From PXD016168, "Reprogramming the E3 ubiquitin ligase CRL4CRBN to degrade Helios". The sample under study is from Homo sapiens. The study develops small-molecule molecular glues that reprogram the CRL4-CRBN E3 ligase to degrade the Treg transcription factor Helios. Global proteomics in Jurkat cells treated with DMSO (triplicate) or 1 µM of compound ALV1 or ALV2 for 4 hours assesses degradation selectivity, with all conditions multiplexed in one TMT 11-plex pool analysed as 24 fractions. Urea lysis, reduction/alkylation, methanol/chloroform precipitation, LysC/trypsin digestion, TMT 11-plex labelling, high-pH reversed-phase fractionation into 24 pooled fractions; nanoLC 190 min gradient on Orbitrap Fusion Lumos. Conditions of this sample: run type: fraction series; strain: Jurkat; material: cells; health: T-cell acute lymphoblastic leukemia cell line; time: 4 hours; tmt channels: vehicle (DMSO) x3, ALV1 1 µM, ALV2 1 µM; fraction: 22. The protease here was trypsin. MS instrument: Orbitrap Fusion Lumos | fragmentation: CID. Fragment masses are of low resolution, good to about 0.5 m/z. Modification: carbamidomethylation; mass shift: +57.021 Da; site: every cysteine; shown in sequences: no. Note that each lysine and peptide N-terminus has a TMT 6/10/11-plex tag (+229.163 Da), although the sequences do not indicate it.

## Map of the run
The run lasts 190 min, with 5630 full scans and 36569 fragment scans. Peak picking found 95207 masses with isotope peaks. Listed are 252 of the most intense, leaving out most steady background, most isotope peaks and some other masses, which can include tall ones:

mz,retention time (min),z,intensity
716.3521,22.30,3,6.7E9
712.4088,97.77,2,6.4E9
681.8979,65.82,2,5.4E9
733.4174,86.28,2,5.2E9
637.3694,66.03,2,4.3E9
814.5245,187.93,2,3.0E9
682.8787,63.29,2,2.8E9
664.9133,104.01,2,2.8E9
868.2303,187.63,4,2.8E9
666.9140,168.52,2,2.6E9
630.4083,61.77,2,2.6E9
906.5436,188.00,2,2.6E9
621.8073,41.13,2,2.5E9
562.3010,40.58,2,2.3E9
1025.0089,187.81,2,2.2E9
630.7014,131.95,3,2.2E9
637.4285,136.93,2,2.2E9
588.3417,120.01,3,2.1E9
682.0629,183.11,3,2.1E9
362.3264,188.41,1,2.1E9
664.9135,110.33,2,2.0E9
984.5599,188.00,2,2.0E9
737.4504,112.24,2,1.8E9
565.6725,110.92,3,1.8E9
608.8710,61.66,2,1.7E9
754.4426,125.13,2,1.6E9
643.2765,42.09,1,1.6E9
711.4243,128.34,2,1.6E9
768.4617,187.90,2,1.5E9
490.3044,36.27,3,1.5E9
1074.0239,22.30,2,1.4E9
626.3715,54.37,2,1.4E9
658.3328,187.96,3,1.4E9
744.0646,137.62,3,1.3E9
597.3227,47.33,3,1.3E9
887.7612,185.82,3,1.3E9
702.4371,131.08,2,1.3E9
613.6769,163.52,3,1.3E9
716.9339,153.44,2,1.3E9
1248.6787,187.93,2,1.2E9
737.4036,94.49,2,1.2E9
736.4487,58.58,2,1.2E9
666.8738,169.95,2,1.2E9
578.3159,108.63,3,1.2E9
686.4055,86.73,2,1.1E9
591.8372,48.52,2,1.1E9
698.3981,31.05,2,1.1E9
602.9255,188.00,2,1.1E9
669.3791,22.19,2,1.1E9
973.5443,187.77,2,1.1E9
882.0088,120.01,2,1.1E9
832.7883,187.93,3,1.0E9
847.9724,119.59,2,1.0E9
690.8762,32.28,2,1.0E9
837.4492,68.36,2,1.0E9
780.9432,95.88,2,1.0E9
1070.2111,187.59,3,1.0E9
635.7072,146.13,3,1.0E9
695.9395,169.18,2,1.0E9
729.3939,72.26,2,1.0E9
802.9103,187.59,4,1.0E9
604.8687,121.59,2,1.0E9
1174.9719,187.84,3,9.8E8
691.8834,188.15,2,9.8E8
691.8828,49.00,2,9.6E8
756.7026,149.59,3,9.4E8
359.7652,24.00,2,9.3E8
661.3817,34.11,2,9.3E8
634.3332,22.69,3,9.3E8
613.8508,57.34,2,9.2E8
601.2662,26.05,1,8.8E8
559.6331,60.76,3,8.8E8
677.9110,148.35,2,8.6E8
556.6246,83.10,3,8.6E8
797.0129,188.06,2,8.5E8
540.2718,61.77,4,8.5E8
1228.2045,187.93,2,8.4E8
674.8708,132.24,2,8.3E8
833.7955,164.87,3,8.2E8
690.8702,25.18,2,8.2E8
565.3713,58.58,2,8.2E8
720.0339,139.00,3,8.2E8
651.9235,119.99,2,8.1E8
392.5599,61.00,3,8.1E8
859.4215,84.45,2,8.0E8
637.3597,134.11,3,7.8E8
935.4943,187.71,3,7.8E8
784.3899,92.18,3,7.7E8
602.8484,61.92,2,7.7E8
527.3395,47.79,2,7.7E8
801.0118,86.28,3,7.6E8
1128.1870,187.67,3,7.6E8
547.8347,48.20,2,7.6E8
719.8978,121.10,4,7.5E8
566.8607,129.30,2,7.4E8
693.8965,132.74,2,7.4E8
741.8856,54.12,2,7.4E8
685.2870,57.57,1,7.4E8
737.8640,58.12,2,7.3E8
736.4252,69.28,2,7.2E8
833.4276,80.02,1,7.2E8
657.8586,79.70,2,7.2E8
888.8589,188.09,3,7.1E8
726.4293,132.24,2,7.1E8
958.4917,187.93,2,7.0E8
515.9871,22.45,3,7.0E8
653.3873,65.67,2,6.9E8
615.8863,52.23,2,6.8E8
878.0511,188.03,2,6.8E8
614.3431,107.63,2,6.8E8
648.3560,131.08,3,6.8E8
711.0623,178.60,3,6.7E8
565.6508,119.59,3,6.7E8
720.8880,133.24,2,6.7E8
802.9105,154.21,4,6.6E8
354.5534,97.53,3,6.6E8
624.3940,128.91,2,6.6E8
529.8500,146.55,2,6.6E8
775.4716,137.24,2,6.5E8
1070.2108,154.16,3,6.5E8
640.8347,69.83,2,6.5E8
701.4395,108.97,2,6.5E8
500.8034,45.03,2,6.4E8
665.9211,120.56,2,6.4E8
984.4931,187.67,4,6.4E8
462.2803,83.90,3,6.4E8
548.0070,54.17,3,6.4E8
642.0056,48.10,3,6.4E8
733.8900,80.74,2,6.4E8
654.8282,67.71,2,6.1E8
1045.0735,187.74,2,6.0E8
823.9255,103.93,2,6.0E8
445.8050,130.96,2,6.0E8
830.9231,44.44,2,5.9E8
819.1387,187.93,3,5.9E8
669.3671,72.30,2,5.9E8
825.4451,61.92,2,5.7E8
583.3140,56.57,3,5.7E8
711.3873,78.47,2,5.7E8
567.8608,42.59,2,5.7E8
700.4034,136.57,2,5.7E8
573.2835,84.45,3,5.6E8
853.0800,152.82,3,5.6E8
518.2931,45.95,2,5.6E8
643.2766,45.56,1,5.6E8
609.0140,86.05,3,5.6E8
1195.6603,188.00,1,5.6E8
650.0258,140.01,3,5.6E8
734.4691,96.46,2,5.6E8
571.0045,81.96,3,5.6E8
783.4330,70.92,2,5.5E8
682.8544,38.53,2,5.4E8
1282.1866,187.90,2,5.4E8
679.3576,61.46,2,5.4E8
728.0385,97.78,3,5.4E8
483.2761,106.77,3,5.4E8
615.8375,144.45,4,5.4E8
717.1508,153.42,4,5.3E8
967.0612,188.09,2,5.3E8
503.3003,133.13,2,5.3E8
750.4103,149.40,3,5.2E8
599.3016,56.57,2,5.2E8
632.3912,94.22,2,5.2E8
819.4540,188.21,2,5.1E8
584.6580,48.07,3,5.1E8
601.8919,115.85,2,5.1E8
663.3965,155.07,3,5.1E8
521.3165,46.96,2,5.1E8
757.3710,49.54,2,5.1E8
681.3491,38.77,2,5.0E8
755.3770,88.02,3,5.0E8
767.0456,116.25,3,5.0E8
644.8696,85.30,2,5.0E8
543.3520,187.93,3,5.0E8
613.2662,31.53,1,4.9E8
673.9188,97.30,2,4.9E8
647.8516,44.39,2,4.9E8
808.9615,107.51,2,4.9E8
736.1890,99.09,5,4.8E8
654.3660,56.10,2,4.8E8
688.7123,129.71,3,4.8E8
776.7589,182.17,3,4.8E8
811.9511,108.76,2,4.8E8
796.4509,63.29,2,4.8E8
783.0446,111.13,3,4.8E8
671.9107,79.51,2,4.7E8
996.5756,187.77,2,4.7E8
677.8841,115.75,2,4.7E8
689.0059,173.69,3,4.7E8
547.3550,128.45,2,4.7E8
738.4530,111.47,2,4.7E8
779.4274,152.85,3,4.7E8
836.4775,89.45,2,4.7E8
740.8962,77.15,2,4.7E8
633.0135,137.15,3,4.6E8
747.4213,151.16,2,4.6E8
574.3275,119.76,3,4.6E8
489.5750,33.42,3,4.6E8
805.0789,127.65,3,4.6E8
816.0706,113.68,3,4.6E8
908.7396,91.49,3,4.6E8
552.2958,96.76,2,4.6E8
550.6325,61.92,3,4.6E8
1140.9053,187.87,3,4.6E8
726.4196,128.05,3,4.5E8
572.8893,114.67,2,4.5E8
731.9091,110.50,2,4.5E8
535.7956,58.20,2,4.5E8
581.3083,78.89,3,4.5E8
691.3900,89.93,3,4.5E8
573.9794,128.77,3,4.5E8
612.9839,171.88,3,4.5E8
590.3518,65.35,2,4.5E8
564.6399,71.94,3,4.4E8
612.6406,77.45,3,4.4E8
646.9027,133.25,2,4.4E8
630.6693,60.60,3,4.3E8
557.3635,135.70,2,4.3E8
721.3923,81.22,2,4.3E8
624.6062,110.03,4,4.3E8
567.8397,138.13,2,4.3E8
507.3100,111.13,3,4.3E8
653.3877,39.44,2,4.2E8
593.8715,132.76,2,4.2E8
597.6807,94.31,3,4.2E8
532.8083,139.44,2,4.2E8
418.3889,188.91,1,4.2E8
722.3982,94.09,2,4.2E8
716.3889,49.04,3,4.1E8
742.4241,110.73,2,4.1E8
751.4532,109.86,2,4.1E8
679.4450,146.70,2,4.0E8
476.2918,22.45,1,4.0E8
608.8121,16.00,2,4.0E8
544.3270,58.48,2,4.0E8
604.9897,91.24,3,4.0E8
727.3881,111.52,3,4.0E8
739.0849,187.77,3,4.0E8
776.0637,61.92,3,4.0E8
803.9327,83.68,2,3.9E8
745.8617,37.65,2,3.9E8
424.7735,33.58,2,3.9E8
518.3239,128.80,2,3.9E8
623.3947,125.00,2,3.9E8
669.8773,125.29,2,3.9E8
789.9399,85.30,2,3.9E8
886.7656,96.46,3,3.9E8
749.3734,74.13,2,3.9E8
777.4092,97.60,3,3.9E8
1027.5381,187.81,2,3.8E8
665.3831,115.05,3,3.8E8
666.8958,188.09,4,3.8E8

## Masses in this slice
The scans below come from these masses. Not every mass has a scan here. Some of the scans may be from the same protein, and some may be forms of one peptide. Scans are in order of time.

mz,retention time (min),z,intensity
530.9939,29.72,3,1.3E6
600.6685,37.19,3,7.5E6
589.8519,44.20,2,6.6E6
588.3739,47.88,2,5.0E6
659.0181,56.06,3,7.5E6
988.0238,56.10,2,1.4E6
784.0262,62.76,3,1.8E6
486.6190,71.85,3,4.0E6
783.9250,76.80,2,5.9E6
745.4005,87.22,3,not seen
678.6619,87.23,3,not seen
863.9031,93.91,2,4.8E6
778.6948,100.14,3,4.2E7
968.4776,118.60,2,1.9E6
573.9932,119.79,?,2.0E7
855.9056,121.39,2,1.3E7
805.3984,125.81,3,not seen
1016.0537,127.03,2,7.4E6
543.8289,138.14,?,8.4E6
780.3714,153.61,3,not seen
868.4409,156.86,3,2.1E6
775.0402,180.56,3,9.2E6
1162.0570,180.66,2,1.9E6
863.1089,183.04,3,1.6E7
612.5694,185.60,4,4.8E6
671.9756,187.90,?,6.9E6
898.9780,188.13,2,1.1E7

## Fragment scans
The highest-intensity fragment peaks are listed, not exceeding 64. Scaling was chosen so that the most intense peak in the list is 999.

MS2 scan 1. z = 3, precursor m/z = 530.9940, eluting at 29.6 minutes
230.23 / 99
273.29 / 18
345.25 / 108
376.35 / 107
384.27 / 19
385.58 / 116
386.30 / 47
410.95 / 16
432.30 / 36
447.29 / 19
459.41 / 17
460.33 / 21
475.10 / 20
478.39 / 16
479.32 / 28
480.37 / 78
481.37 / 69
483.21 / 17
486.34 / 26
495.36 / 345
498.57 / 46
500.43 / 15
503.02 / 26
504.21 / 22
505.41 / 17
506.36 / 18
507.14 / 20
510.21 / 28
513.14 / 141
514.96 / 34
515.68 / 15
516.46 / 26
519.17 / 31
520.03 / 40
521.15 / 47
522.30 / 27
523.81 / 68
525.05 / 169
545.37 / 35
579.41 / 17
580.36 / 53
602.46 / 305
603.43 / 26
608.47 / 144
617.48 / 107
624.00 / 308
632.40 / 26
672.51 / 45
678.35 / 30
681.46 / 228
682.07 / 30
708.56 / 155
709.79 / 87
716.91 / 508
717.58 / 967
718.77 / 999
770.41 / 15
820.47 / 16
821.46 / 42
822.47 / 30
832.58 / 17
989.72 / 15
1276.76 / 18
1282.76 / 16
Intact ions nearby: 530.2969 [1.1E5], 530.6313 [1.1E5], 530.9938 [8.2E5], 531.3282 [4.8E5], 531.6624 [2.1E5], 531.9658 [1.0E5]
Labelled peaks: 376.35 y1 | 602.46 y3 | 480.37 y4++ | 523.81 y5++ | 580.36 y6++ | 624.00 y7++ | 345.25 b1 | 432.30 b2 | 545.37 b3 | 632.40 b4 | 989.72 b5 | 495.36 b5++ | 608.47 b7++ | 514.96 y5-H2O++ | 486.34 b5-H2O++ | 525.05 p-H2O+++ | 603.43 y3 M+1
Putative IDs:
* DSLSKPEK [0.99]
Source protein: Proliferation marker protein Ki-67 (MKI67, P46013)

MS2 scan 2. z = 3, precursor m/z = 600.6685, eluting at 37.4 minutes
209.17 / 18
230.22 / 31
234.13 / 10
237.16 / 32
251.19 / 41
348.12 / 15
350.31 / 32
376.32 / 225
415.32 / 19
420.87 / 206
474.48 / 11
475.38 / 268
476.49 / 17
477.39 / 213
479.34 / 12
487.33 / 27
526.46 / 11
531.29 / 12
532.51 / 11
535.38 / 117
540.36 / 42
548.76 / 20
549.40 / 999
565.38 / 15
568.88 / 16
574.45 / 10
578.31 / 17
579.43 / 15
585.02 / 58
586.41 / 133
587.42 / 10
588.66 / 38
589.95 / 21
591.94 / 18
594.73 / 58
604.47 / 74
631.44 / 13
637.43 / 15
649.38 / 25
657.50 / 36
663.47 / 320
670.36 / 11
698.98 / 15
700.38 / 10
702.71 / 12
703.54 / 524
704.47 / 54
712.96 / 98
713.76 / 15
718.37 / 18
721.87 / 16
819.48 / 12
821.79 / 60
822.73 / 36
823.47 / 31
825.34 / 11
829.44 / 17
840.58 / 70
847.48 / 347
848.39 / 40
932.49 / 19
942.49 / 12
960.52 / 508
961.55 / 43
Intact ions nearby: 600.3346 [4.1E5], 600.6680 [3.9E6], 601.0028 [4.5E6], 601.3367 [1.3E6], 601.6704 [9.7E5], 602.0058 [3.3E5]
Labelled peaks: 376.32 y1 | 475.38 y2 | 604.47 y3 | 703.54 y4 | 840.58 y5 | 420.87 y5++ | 477.39 y6++ | 657.50 y10++ | 487.33 b2 | 847.48 b6 | 960.52 b7 | 549.40 b8++ | 663.47 b10++ | 586.41 y3-H2O | 823.47 y5-NH3 | 540.36 b8-H2O++ | 589.95 b9-H2O++ | 712.96 b11++ or y11-H2O++ | 594.73 p-H2O+++ | 476.49 y2 M+1 | 587.42 y3-H2O M+1 | 704.47 y4 M+1 | 848.39 b6 M+1 | 961.55 b7 M+1
Putative IDs:
* QESGSEIHVEVK [0.99]
Source protein: Proliferation marker protein Ki-67 (MKI67, P46013)

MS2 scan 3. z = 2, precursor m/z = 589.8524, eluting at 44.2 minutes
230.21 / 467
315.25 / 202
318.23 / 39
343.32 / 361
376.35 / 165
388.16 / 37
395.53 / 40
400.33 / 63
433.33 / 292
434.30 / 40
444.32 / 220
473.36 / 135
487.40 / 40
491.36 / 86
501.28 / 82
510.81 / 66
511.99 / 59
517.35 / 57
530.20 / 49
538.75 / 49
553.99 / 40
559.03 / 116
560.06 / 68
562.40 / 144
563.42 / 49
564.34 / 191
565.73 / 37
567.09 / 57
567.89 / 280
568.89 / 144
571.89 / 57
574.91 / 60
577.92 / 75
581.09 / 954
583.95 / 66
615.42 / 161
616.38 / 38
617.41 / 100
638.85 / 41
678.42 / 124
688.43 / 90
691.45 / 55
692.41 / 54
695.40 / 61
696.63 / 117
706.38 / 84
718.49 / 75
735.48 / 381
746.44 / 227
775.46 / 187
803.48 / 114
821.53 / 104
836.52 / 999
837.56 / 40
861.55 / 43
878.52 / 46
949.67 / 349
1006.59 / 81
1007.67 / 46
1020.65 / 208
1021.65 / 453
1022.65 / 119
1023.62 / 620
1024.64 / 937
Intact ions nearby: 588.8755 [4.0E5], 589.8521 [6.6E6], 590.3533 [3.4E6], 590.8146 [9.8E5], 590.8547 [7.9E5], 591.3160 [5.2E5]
Labelled peaks: 376.35 y1 | 433.33 y2 | 564.34 y3 | 678.42 y4 | 735.48 y5 | 836.52 y6 | 343.32 b1 | 444.32 b2 | 501.28 b3 | 615.42 b4 | 746.44 b5 | 803.48 b6 | 315.25 a1 | 473.36 a3 | 775.46 a6 | 581.09 p-H2O++ | 434.30 y2 M+1 | 616.38 b4 M+1 | 837.56 y6 M+1
Putative IDs:
* LTGNMGK [0.99]
Source protein: Zinc finger protein Helios (IKZF2, Q9UKS7)

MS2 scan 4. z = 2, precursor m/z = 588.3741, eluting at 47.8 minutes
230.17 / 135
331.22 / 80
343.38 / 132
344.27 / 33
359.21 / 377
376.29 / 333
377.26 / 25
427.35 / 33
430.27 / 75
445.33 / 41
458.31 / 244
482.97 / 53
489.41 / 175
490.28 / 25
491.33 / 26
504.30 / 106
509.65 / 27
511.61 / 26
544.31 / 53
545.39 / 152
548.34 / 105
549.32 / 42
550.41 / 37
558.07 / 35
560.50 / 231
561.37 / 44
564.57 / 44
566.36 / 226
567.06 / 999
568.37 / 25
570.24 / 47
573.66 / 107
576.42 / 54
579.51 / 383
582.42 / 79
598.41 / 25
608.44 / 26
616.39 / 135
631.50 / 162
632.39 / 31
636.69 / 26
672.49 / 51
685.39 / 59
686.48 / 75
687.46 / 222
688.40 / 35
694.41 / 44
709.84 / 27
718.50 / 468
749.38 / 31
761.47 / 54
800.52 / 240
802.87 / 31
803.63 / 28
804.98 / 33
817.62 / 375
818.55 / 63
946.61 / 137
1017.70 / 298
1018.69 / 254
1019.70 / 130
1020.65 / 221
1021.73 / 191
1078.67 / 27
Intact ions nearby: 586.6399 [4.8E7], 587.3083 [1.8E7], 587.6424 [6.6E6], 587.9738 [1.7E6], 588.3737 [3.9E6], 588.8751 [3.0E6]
Labelled peaks: 376.29 y1 | 489.41 y2 | 560.50 y3 | 631.50 y4 | 718.50 y5 | 817.62 y6 | 359.21 b1 | 458.31 b2 | 545.39 b3 | 616.39 b4 | 687.46 b5 | 800.52 b6 | 598.41 b4-H2O | 331.22 a1 | 430.27 a2 | 579.51 p-H2O++ | 377.26 y1 M+1 | 490.28 y2 M+1 | 561.37 y3 M+1 | 632.39 y4 M+1 | 688.40 b5 M+1 | 818.55 y6 M+1
Putative IDs:
* EVSAALK [0.99]
Source protein: Glutamyl-tRNA(Gln) amidotransferase subunit A, mitochondrial (QRSL1, Q9H0R6)

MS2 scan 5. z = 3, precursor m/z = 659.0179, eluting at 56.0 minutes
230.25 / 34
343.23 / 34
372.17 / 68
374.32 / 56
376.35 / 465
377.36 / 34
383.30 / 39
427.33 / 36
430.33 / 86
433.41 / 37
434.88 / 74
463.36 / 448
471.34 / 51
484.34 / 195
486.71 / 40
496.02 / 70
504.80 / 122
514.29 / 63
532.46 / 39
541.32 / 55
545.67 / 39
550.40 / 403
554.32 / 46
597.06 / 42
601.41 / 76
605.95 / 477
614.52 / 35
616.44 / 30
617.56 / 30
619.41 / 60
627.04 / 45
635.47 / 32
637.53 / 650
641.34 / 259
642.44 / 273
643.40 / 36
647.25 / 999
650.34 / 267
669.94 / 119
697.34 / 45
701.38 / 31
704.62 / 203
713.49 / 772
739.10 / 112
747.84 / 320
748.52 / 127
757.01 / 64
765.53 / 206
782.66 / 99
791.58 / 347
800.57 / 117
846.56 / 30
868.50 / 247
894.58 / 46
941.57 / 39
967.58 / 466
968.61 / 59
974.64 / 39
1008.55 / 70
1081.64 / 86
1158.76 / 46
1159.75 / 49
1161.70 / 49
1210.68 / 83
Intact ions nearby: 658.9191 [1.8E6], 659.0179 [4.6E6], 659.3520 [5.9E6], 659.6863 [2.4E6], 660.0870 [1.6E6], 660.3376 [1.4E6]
Labelled peaks: 376.35 y1 | 463.36 y2 | 550.40 y3 | 637.53 y4 | 765.53 y5 | 383.30 y5++ | 894.58 y6 | 1008.55 y7 | 504.80 y7++ | 554.32 y8++ | 430.33 b2 | 642.44 b4 | 868.50 b6 | 967.58 b7 | 484.34 b7++ | 1081.64 b8 | 541.32 b8++ | 1210.68 b9 | 605.95 b9++ | 669.94 b10++ | 713.49 b11++ | 757.01 b12++ | 800.57 b13++ | 704.62 b11-H2O++ | 747.84 b12-H2O++ | 791.58 b13-H2O++ | 377.36 y1 M+1 | 643.40 b4 M+1 | 968.61 b7 M+1
Putative IDs:
* SLPDPEVNEQSSSK [0.99]
Source protein: Ribonucleases P/MRP protein subunit POP1 (POP1, Q99575)

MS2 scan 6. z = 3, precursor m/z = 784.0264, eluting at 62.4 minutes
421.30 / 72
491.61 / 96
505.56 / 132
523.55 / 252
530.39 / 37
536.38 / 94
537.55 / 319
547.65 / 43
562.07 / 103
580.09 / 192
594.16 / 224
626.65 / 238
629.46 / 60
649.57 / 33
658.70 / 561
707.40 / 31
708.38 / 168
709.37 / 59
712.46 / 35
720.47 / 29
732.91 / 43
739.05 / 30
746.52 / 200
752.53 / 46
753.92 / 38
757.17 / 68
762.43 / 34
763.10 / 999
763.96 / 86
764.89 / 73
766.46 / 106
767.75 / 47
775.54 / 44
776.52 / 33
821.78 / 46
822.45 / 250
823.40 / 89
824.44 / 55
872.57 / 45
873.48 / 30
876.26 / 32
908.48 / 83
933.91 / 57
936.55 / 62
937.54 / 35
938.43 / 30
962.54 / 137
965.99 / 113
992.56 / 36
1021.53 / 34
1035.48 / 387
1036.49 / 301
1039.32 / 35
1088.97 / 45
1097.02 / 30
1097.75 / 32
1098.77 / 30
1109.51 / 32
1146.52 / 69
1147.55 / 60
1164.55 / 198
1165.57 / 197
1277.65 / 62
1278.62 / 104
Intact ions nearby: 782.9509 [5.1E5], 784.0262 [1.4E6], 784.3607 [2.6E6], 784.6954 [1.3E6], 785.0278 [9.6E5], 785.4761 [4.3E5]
Labelled peaks: 421.30 y3 | 536.38 y4 | 708.38 y6 | 823.40 y7 | 1035.48 y9 | 1164.55 y10 | 1277.65 y11 | 530.39 b4 | 629.46 b5 | 936.55 b7 | 537.55 b8++ | 594.16 b9++ | 658.70 b10++ | 1146.52 y10-H2O | 709.37 y6 M+1 | 824.44 y7 M+1 | 937.54 b7 M+1 | 1036.49 y9 M+1
Putative IDs:
* AAASVM[Oxidation]CHIEPDDGDDFVR [0.99]
Source protein: Testis-expressed protein 30 (TEX30, Q5JUR7)

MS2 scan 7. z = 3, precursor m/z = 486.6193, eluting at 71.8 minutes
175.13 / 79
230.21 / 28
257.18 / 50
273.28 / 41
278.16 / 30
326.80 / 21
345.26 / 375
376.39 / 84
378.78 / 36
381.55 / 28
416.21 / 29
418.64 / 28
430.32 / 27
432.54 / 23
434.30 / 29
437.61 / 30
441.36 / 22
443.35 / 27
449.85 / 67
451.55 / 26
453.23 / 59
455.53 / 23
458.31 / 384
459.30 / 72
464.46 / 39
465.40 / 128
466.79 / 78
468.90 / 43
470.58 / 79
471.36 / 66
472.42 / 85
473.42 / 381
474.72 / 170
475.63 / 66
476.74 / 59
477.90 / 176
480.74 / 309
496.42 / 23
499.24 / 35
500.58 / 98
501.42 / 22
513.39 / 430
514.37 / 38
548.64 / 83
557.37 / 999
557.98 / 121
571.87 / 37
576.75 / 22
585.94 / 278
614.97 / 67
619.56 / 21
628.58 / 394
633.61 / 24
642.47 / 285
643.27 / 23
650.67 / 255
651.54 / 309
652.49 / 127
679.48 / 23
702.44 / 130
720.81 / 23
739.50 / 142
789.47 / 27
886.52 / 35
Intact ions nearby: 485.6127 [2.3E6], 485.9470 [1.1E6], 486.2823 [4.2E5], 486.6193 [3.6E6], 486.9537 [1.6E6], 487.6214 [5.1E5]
Labelled peaks: 175.13 y1 | 416.21 y3 | 513.39 y4 | 378.78 y6++ | 500.58 y8++ | 557.37 y9++ | 345.26 b1 | 458.31 b2 | 702.44 b4 | 789.47 b5 | 473.42 b6++ | 585.94 b8++ | 642.47 b9++ | 739.50 y6-NH3 | 430.32 a2 | 480.74 p-H2O+++ | 459.30 b2 M+1 | 514.37 y4 M+1
Putative IDs:
* DLPFSRPQLR [0.99]
Source protein: Probable fibrosin-1 (FBRS, Q9HAH7)

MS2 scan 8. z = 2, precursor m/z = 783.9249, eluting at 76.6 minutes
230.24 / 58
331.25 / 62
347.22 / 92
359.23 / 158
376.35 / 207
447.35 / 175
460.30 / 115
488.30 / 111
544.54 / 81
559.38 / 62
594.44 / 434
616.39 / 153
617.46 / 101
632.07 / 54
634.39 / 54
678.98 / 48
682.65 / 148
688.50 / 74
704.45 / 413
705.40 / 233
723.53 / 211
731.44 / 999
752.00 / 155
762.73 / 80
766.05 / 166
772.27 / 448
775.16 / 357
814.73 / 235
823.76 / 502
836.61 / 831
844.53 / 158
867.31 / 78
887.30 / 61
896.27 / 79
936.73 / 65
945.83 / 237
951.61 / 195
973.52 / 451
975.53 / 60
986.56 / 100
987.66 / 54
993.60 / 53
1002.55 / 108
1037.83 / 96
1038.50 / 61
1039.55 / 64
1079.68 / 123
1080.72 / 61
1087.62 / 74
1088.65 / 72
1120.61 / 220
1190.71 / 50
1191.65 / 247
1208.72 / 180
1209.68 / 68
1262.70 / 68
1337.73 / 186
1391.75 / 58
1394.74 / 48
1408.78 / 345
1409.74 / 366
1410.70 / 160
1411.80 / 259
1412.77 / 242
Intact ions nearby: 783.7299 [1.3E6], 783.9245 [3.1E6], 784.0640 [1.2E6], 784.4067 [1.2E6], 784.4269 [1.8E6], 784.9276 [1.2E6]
Labelled peaks: 376.35 y1 | 447.35 y2 | 594.44 y3 | 723.53 y4 | 836.61 y5 | 951.61 y6 | 1079.68 y7 | 1208.72 y8 | 359.23 b1 | 488.30 b2 | 616.39 b3 | 731.44 b4 | 844.53 b5 | 973.52 b6 | 1120.61 b7 | 1191.65 b8 | 1190.71 y8-H2O | 331.25 a1 | 460.30 a2 | 775.16 p-H2O++ | 1080.72 y7 M+1 | 1209.68 y8 M+1
Putative IDs:
* EQ[Deamidated]QDLEFAK [0.95]
Source protein: 26S proteasome non-ATPase regulatory subunit 3 (PSMD3, O43242)

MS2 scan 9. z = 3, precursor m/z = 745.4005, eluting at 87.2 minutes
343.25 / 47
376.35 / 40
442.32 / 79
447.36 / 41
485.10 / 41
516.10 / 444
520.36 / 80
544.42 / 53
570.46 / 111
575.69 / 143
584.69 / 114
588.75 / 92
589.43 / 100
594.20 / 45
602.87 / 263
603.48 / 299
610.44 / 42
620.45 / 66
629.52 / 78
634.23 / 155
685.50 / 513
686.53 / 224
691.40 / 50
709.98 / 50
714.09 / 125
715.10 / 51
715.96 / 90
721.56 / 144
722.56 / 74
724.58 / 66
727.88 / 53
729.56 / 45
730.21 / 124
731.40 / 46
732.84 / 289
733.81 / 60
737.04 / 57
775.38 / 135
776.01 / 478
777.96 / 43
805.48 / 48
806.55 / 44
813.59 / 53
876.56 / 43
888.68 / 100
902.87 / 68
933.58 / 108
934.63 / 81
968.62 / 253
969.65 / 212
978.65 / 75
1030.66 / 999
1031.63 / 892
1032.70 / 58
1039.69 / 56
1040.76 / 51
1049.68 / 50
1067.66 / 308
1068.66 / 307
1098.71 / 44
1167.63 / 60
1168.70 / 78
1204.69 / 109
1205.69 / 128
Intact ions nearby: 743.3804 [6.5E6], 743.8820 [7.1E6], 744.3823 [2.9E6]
Labelled peaks: 544.42 y4 | 691.40 y5 | 805.48 y6 | 876.56 y7 | 933.58 y8 | 516.10 y9++ | 1167.63 y10 | 584.69 y10++ | 634.23 y11++ | 775.38 y14++ | 442.32 b2 | 570.46 b3 | 685.50 b4 | 968.62 b7 | 1067.66 b8 | 1204.69 b9 | 602.87 b9++ | 724.58 b5-H2O | 1049.68 b8-H2O | 1039.69 a8 | 1030.66 y9 or b17++ | 686.53 b4 M+1 | 934.63 y8 M+1
Putative IDs:
* LVQN[Deamidated]GPEVHPGANFIQQR [0.98]
Source protein: DNA-directed RNA polymerase III subunit RPC1 (POLR3A, O14802)

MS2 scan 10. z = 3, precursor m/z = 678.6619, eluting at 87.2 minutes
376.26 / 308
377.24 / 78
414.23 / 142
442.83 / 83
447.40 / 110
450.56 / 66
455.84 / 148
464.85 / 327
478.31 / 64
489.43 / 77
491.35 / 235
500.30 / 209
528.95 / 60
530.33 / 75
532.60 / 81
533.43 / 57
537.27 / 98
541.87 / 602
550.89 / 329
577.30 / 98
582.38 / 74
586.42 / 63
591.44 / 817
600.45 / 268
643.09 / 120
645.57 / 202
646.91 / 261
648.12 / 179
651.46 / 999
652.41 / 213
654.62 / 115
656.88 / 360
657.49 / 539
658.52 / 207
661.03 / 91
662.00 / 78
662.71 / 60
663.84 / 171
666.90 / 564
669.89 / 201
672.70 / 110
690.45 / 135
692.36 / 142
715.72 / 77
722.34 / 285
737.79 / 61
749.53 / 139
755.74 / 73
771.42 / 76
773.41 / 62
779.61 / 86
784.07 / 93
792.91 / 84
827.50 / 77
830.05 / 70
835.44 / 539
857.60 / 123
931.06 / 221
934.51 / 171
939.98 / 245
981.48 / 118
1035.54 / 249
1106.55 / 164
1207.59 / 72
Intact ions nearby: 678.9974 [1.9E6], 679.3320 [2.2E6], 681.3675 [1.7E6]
Labelled peaks: 537.27 y4 | 651.46 y5 | 722.34 y6 | 835.44 y7 | 934.51 y8 | 1035.54 y9 | 1106.55 y10 | 1207.59 y11 | 530.33 b3 | 690.45 b4 | 827.50 b5 | 464.85 b6++ | 500.30 b7++ | 550.89 b8++ | 600.45 b9++ | 656.88 b10++ | 692.36 b11++ | 749.53 b12++ | 792.91 b13++ | 939.98 b15++ | 663.84 y12-H2O++ | 981.48 b7-H2O | 541.87 b8-H2O++ | 591.44 b9-H2O++ | 784.07 b13-H2O++ | 857.60 b14-H2O++ | 931.06 b15-H2O++ | 414.23 b2-NH3 or b5++ | 652.41 y5 M+1
Putative IDs:
* NSVCHTATVIANSFM[Oxidation]H [0.99]
Source protein: 26S proteasome non-ATPase regulatory subunit 1 (PSMD1, Q99460)

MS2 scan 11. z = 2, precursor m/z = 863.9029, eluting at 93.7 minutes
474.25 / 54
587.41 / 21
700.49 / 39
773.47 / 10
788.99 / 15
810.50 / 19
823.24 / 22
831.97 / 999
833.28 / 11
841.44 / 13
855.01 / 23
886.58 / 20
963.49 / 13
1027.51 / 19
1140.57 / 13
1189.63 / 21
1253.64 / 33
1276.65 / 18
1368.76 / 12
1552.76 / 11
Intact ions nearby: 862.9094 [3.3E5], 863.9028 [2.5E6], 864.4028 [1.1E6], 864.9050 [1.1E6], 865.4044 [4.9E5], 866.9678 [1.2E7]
Labelled peaks: 841.44 y6 | 1027.51 y7 | 1140.57 y8 | 1253.64 y9 | 474.25 b2 | 587.41 b3 | 700.49 b4 | 886.58 b5 | 1276.65 b8 | 1552.76 b10 | 823.24 y6-H2O | 855.01 p-H2O++
Putative IDs:
* EDILWCTEM[Oxidation]ER [0.99]
Source protein: DNA (cytosine-5)-methyltransferase 3A (DNMT3A, Q9Y6K1)

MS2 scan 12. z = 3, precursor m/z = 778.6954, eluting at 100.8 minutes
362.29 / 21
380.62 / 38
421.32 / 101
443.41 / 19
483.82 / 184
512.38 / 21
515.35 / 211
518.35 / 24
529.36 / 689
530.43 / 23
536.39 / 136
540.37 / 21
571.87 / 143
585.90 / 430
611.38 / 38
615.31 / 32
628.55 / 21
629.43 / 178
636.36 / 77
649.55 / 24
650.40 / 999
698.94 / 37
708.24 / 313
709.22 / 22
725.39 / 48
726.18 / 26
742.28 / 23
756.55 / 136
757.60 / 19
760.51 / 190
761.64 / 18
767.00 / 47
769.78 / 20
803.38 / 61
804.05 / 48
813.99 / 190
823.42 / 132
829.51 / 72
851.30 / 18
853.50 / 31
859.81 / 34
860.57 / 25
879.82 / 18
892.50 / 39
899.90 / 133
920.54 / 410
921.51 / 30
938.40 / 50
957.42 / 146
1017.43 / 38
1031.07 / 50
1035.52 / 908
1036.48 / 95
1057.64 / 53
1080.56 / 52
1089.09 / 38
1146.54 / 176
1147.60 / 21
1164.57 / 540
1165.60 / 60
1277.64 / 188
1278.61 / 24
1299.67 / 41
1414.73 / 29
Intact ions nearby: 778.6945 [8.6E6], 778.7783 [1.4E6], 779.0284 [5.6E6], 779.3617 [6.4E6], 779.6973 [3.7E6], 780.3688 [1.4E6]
Compared with scan 6, the neutral mass is about 15.99 Da lighter. Recurring here: scan 6's b4, b5, y3, y4, y7, y9, y10 and y11. Shifted by that mass, divided by the ion's charge: that scan's b7 to 920.54, b8++ to 529.36, b9++ to 585.90, b10++ to 650.40.
Labelled peaks: 421.32 y3 | 536.39 y4 | 823.42 y7 | 938.40 y8 | 1035.52 y9 | 1164.57 y10 | 1277.64 y11 | 1414.73 y12 | 853.50 y14++ | 443.41 b3 | 530.43 b4 | 629.43 b5 | 760.51 b6 | 920.54 b7 | 1057.64 b8 | 529.36 b8++ | 585.90 b9++ | 1299.67 b10 | 650.40 b10++ | 756.55 b12++ | 813.99 b13++ | 899.90 b15++ | 957.42 b16++ | 1031.07 b17++ | 1080.56 b18++ | 1146.54 y10-H2O | 512.38 b4-H2O | 611.38 b5-H2O | 892.50 a7 | 708.24 y12++ or y6 | 761.64 b6 M+1 | 1036.48 y9 M+1 | 1147.60 y10-H2O M+1 | 1165.60 y10 M+1 | 1278.61 y11 M+1
Putative IDs:
* AAASVMCHIEPDDGDDFVR [0.99]
Source protein: Testis-expressed protein 30 (TEX30, Q5JUR7)

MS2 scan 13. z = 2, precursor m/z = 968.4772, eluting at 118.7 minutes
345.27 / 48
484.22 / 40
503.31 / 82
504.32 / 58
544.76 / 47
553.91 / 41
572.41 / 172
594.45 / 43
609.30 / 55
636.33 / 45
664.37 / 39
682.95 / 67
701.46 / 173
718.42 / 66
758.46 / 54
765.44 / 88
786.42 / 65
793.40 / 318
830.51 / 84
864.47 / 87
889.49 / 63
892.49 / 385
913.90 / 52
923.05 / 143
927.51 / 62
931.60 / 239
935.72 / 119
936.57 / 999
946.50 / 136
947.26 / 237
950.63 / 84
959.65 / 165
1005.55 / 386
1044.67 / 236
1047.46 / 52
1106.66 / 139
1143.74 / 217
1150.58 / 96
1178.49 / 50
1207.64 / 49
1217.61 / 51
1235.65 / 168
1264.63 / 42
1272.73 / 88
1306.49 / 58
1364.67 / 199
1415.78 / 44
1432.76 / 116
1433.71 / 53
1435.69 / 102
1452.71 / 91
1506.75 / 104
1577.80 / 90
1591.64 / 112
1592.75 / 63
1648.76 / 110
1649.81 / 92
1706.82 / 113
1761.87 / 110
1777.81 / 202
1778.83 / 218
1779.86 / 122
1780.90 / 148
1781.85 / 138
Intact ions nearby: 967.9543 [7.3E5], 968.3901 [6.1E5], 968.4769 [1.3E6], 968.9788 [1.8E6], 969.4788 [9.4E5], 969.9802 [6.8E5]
Labelled peaks: 572.41 y6 | 701.46 y7 | 830.51 y8 | 931.60 y9 | 1044.67 y10 | 1143.74 y11 | 1272.73 y12 | 1432.76 y13 | 1649.81 y15 | 504.32 b3 | 664.37 b4 | 793.40 b5 | 892.49 b6 | 1005.55 b7 | 1106.66 b8 | 1235.65 b9 | 1364.67 b10 | 1435.69 b11 | 1506.75 b12 | 1577.80 b13 | 1648.76 b14 | 1761.87 b15 | 1415.78 y13-NH3 | 1217.61 b9-H2O | 636.33 a4 | 765.44 a5 | 864.47 a6 | 1207.64 a9 | 959.65 p-H2O++ | 1433.71 y13 M+1
Putative IDs:
* GGCCEVITEEAAAALR [0.99]
Source protein: Probable E3 ubiquitin-protein ligase HECTD4 (HECTD4, Q9Y4D8)

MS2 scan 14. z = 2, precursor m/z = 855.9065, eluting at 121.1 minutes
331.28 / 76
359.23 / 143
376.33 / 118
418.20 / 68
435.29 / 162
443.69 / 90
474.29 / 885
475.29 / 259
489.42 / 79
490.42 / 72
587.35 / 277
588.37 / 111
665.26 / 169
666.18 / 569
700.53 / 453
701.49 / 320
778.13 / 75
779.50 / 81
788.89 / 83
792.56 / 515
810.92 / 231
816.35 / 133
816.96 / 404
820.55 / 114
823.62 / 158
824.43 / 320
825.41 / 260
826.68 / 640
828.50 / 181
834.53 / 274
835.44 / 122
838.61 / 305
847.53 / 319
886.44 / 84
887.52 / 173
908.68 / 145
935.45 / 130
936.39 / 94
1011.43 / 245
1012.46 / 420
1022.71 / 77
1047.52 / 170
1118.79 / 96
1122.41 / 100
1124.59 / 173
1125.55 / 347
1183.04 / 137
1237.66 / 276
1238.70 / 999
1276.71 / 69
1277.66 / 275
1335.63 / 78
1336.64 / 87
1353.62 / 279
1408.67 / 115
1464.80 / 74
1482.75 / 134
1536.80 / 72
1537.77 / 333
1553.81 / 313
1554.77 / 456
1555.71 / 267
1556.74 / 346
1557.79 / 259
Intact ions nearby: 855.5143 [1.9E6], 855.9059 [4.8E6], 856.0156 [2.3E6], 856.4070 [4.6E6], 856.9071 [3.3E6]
Against scan 11, the neutral mass is about 15.99 Da lighter. Shared peaks include scan 11's b2, b3, b4, b5 and b8. Shifted by that mass: scan 11's b10 to 1536.80, y6 to 825.41, y7 to 1011.43, y8 to 1124.59, y9 to 1237.66.
Labelled peaks: 435.29 y3 | 665.26 y5 | 825.41 y6 | 1011.43 y7 | 1124.59 y8 | 1237.66 y9 | 359.23 b1 | 474.29 b2 | 587.35 b3 | 700.53 b4 | 886.44 b5 | 1276.71 b8 | 1536.80 b10 | 418.20 y3-NH3 | 1335.63 y10-NH3 | 331.28 a1 | 475.29 b2 M+1 | 588.37 b3 M+1
Putative IDs:
* EDILWCTEMER [0.99]
Source protein: DNA (cytosine-5)-methyltransferase 3A (DNMT3A, Q9Y6K1)

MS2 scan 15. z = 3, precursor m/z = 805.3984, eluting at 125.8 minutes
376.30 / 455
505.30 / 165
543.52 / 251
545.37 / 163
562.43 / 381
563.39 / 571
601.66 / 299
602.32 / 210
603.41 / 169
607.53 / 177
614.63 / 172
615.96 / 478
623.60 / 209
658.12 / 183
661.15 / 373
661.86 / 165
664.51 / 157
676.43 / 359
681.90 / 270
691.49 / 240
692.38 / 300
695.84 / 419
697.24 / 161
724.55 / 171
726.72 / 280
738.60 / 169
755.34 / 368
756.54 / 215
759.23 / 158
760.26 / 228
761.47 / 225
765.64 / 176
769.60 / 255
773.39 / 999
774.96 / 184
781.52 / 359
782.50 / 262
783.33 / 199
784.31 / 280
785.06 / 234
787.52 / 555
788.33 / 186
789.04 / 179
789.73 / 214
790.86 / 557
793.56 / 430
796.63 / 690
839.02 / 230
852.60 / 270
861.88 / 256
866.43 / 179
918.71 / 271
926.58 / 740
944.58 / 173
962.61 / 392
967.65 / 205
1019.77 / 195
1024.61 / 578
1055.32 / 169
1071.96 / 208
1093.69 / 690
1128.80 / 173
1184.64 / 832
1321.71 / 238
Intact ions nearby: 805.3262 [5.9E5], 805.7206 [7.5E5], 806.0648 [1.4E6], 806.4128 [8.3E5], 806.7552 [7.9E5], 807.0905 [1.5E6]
Labelled peaks: 563.39 y4 | 866.43 y7 | 967.65 y8 | 1024.61 y9 | 1184.64 y10 | 1321.71 y11 | 661.15 y11++ | 543.52 b3 | 614.63 b4 | 962.61 b7 | 1093.69 b8 | 615.96 b9++ | 695.84 b10++ | 724.55 b11++ | 774.96 b12++ | 926.58 b15++ | 545.37 y4-H2O | 944.58 b7-H2O
Putative IDs:
* TVIANSFMHCGTTSDQFLR [0.99]
Source protein: 26S proteasome non-ATPase regulatory subunit 1 (PSMD1, Q99460)

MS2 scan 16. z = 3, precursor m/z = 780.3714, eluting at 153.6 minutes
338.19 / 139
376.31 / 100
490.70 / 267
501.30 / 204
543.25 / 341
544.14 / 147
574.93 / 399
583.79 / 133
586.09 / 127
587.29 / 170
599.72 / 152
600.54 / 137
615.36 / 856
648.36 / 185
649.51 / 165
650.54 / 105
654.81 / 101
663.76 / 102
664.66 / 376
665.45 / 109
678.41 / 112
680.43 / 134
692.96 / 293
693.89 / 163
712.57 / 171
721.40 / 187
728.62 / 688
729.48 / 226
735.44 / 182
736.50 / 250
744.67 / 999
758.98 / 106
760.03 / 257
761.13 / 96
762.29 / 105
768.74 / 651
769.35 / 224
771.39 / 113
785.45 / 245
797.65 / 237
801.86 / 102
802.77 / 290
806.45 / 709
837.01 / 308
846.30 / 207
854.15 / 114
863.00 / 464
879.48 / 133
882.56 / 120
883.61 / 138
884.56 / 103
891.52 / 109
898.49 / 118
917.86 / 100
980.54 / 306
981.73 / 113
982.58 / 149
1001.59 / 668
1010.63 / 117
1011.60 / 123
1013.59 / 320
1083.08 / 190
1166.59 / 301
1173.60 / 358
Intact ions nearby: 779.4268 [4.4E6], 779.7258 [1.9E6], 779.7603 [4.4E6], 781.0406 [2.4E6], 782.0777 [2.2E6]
Labelled peaks: 338.19 y2 | 501.30 y3 | 615.36 y4 | 728.62 y5 | 785.45 y6 | 898.49 y7 | 1013.59 y8 | 1173.60 y9 | 587.29 y9++ | 680.43 y10++ | 678.41 b4 | 879.48 b6 | 980.54 b7 | 1166.59 b8 | 583.79 b8++ | 721.40 b10++ | 806.45 b12++ | 863.00 b13++ | 1001.59 b15++ | 1083.08 b16++ | 574.93 b8-H2O++ | 712.57 b10-H2O++ | 854.15 b13-H2O++ | 729.48 y5 M+1 | 981.73 b7 M+1
Putative IDs:
* LM[Oxidation]STSNTWCDLGINYYR [0.99]
Source protein: Superkiller complex protein 3 (SKIC3, Q6PGP7)

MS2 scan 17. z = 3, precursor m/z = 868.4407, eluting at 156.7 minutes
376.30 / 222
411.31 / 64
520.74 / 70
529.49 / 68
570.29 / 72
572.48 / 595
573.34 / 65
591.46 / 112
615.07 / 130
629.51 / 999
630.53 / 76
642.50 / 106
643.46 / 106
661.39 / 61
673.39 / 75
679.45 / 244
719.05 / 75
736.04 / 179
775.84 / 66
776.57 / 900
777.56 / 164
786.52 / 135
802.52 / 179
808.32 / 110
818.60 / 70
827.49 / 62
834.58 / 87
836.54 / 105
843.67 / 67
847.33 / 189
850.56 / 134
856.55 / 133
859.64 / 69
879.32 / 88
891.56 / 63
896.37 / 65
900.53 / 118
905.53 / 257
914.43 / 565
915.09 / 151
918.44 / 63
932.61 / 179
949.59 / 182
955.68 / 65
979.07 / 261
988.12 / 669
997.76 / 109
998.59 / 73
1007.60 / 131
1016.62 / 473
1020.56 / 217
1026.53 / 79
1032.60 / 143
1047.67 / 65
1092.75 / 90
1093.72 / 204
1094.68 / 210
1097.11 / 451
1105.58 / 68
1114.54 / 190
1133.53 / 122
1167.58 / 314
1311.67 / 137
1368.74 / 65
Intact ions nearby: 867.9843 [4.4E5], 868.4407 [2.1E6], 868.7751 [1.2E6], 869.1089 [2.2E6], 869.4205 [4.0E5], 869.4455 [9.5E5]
Labelled peaks: 376.30 y1 | 572.48 y3 | 629.51 y4 | 776.57 y5 | 932.61 y7 | 1047.67 y8 | 719.05 y13++ | 673.39 b4 | 802.52 b5 | 949.59 b6 | 1020.56 b7 | 1167.58 b8 | 1311.67 b10 | 1368.74 b11 | 836.54 b14++ | 914.43 b16++ | 988.12 b17++ | 1016.62 b18++ | 1114.54 b20++ | 827.49 b14-H2O++ | 905.53 b16-H2O++ | 979.07 b17-H2O++ | 1007.60 b18-H2O++ | 1105.58 b20-H2O++ | 573.34 y3 M+1 | 630.53 y4 M+1 | 777.56 y5 M+1
Putative IDs:
* TNLDEFAM[Oxidation]GSGSTDGVFGPVK [0.99]
Source protein: Glutamyl-tRNA(Gln) amidotransferase subunit A, mitochondrial (QRSL1, Q9H0R6)

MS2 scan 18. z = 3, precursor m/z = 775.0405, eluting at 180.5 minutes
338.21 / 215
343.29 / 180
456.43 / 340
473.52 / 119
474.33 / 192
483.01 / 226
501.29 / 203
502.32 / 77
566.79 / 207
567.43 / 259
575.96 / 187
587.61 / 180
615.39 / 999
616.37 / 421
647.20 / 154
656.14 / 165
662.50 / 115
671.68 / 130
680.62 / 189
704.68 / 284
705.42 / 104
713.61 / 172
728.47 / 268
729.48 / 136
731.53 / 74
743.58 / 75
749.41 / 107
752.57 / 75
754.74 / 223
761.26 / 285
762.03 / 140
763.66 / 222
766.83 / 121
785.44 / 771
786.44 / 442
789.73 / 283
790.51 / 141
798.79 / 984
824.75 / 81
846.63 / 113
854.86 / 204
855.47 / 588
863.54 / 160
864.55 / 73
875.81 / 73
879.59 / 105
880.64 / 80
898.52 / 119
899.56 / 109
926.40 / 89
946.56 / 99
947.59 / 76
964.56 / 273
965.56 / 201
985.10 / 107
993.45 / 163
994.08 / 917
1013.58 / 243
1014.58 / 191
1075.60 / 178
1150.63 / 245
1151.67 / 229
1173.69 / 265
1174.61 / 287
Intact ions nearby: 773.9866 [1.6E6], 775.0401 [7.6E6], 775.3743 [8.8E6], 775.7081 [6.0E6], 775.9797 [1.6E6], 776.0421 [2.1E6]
Against scan 16, this peptide measures about 15.99 Da lighter. Shared peaks include scan 16's y4, y5, y6, y7, y8, y9, y9++ and y10++. Shifted by that mass, divided by the ion's charge: scan 16's b4 to 662.50, b6 to 863.54, b7 to 964.56, b8 to 1150.63, b8++ to 575.96.
Labelled peaks: 338.21 y2 | 501.29 y3 | 615.39 y4 | 728.47 y5 | 785.44 y6 | 898.52 y7 | 1013.58 y8 | 1173.69 y9 | 587.61 y9++ | 680.62 y10++ | 343.29 b1 | 474.33 b2 | 662.50 b4 | 749.41 b5 | 863.54 b6 | 964.56 b7 | 1150.63 b8 | 575.96 b8++ | 656.14 b9++ | 713.61 b10++ | 798.79 b12++ | 993.45 b15++ | 456.43 b2-H2O | 946.56 b7-H2O | 502.32 y3 M+1 | 616.37 y4 M+1 | 729.48 y5 M+1 | 786.44 y6 M+1 | 864.55 b6 M+1 | 965.56 b7 M+1 | 1014.58 y8 M+1
Putative IDs:
* LMSTSNTWCDLGINYYR [0.99]
Source protein: Superkiller complex protein 3 (SKIC3, Q6PGP7)

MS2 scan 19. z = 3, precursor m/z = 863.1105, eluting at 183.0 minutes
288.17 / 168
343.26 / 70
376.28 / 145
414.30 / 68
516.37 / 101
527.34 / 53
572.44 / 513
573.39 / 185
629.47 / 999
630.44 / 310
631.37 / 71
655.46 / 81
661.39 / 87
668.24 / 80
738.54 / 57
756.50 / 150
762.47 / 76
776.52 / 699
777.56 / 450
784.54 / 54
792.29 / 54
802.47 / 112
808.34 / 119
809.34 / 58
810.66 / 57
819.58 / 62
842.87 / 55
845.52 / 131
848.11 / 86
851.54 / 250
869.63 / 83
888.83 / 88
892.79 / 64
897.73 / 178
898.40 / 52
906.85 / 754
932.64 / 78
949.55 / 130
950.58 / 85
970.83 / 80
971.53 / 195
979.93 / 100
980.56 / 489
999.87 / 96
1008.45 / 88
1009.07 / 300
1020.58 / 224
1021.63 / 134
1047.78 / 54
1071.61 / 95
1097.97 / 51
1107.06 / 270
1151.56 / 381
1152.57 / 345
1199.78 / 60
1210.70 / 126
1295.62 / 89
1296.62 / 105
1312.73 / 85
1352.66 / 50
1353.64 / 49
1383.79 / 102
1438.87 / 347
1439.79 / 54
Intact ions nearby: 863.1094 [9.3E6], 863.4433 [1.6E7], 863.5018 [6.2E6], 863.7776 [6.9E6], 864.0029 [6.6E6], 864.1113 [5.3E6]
Compared with scan 17, this peptide measures about 15.99 Da lighter. Shared peaks include that scan's b6, b7, y1, y3, y4, y5, y7 and y8. Shifted by that mass, divided by the ion's charge: that scan's b8 to 1151.56, b10 to 1295.62, b11 to 1352.66, b16++ to 906.85, b17++ to 979.93.
Labelled peaks: 376.28 y1 | 572.44 y3 | 629.47 y4 | 776.52 y5 | 932.64 y7 | 1047.78 y8 | 802.47 b5 | 949.55 b6 | 1020.58 b7 | 1151.56 b8 | 1295.62 b10 | 1352.66 b11 | 906.85 b16++ | 979.93 b17++ | 1008.45 b18++ | 655.46 b4-H2O | 819.58 b14-H2O++ | 848.11 b15-H2O++ | 897.73 b16-H2O++ | 573.39 y3 M+1 | 630.44 y4 M+1 | 777.56 y5 M+1 | 950.58 b6 M+1 | 1021.63 b7 M+1 | 1152.57 b8 M+1 | 1353.64 b11 M+1
Putative IDs:
* TNLDEFAMGSGSTDGVFGPVK [0.99]
Source protein: Glutamyl-tRNA(Gln) amidotransferase subunit A, mitochondrial (QRSL1, Q9H0R6)

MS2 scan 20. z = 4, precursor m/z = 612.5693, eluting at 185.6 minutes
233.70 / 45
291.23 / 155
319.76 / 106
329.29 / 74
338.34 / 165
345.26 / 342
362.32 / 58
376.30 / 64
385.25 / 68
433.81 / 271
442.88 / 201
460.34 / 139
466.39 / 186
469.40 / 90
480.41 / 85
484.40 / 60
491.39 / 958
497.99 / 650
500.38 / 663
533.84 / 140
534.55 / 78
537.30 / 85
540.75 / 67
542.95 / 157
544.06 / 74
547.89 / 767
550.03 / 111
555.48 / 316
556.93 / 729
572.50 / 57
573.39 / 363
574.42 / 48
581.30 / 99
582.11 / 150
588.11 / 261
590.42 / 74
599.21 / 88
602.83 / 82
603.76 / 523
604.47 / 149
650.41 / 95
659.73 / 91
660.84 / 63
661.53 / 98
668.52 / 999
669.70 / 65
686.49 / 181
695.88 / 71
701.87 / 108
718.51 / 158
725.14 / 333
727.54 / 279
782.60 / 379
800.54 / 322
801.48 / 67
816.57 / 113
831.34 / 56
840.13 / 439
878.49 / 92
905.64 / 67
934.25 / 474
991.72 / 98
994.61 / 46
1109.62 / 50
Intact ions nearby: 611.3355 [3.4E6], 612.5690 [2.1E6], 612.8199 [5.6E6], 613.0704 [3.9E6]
Labelled peaks: 345.26 y3 | 460.34 y4 | 573.39 y5 | 686.49 y6 | 800.54 y7 | 469.40 y8++ | 497.99 y9++ | 1109.62 y10 | 555.48 y10++ | 668.52 y12++ | 725.14 y13++ | 782.60 y14++ | 840.13 y15++ | 905.64 y16++ | 934.25 y17++ | 991.72 y18++ | 329.29 b1 | 466.39 b2 | 233.70 b2++ | 581.30 b3 | 291.23 b3++ | 319.76 b4++ | 385.25 b5++ | 442.88 b6++ | 500.38 b7++ | 556.93 b8++ | 727.54 b11++ | 550.03 b13+++ | 588.11 b14+++ | 718.51 b11-H2O++ | 574.42 y5 M+1 | 801.48 y7 M+1
Putative IDs:
* VHN[Deamidated]GMDDLILDGHNILDGLR [0.98]
Source protein: Golgi SNAP receptor complex member 2 (GOSR2, O14653)

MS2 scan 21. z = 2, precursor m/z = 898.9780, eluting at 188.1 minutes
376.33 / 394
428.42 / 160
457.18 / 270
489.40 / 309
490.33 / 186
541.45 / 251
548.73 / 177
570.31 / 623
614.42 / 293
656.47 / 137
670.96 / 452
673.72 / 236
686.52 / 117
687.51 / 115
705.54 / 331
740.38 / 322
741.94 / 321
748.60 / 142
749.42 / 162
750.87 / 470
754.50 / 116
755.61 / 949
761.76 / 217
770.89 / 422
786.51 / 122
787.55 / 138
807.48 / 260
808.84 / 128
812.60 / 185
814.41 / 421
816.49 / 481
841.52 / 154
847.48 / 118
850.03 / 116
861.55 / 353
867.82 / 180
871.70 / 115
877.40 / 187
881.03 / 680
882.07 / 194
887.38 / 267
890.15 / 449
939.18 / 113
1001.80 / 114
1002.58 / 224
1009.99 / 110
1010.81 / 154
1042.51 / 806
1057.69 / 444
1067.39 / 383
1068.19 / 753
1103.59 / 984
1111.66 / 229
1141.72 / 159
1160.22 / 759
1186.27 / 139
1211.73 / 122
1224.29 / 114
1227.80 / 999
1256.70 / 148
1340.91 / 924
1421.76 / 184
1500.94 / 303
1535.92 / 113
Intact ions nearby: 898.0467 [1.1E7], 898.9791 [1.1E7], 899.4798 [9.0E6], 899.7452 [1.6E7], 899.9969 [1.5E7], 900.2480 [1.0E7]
Labelled peaks: 457.18 y3 | 570.31 y4 | 740.38 y6 | 841.52 y7 | 1042.51 y10 | 1141.72 y11 | 1256.70 y12 | 428.42 b2 | 541.45 b3 | 656.47 b4 | 755.61 b5 | 812.60 b6 | 1057.69 b9 | 1227.80 b11 | 1340.91 b12 | 1500.94 b13 | 890.15 p-H2O++
Putative IDs:
* VVLDVGSGTGILCMF [0.99]
Source protein: Isoform 3 of Protein arginine N-methyltransferase 1 (PRMT1, Q99873-3) (or a close relative)

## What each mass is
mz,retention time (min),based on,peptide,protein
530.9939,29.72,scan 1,DSLSKPEK,MKI67
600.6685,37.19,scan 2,QESGSEIHVEVK,MKI67
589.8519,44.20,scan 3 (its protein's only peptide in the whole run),LTGNMGK,IKZF2 (rests on one peptide)
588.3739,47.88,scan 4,EVSAALK,QRSL1
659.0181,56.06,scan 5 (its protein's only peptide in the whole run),SLPDPEVNEQSSSK,POP1 (rests on one peptide)
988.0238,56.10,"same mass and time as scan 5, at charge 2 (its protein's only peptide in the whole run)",SLPDPEVNEQSSSK,POP1 (rests on one peptide)
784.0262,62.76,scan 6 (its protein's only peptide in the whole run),AAASVM[Oxidation]CHIEPDDGDDFVR,TEX30 (rests on one peptide)
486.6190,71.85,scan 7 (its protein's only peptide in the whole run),DLPFSRPQLR,FBRS (rests on one peptide)
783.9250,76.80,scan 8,EQ[Deamidated]QDLEFAK,PSMD3
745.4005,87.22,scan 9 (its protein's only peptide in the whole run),LVQN[Deamidated]GPEVHPGANFIQQR,POLR3A (rests on one peptide)
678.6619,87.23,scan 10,NSVCHTATVIANSFM[Oxidation]H,PSMD1
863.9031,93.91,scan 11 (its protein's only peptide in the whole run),EDILWCTEM[Oxidation]ER,DNMT3A (rests on one peptide)
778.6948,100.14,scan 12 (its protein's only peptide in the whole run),AAASVMCHIEPDDGDDFVR,TEX30 (rests on one peptide)
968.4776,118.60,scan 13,GGCCEVITEEAAAALR,HECTD4
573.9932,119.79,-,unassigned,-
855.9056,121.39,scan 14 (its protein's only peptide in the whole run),EDILWCTEMER,DNMT3A (rests on one peptide)
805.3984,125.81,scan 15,TVIANSFMHCGTTSDQFLR,PSMD1
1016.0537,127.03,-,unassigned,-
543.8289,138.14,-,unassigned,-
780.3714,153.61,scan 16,LM[Oxidation]STSNTWCDLGINYYR,SKIC3
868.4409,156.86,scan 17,TNLDEFAM[Oxidation]GSGSTDGVFGPVK,QRSL1
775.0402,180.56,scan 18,LMSTSNTWCDLGINYYR,SKIC3
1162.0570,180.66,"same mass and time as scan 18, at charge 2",LMSTSNTWCDLGINYYR,SKIC3
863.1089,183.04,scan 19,TNLDEFAMGSGSTDGVFGPVK,QRSL1
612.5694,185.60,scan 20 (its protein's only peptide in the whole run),VHN[Deamidated]GMDDLILDGHNILDGLR,GOSR2 (rests on one peptide)
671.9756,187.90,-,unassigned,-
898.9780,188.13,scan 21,VVLDVGSGTGILCMF,PRMT1 (or a close relative)

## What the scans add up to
- Scans 1 and 2: 2 peptides of Proliferation marker protein Ki-67 (MKI67, P46013). These scans cover residues 459-466 and 561-572 of its 3256 residues.
- Scans 4, 17 and 19: 2 peptides of Glutamyl-tRNA(Gln) amidotransferase subunit A, mitochondrial (QRSL1, Q9H0R6). These scans cover residues 8-14 and 119-139 of its 528 residues.
- Scans 10 and 15: 2 peptides of 26S proteasome non-ATPase regulatory subunit 1 (PSMD1, Q99460). These scans cover residues 362-387 of its 953 residues.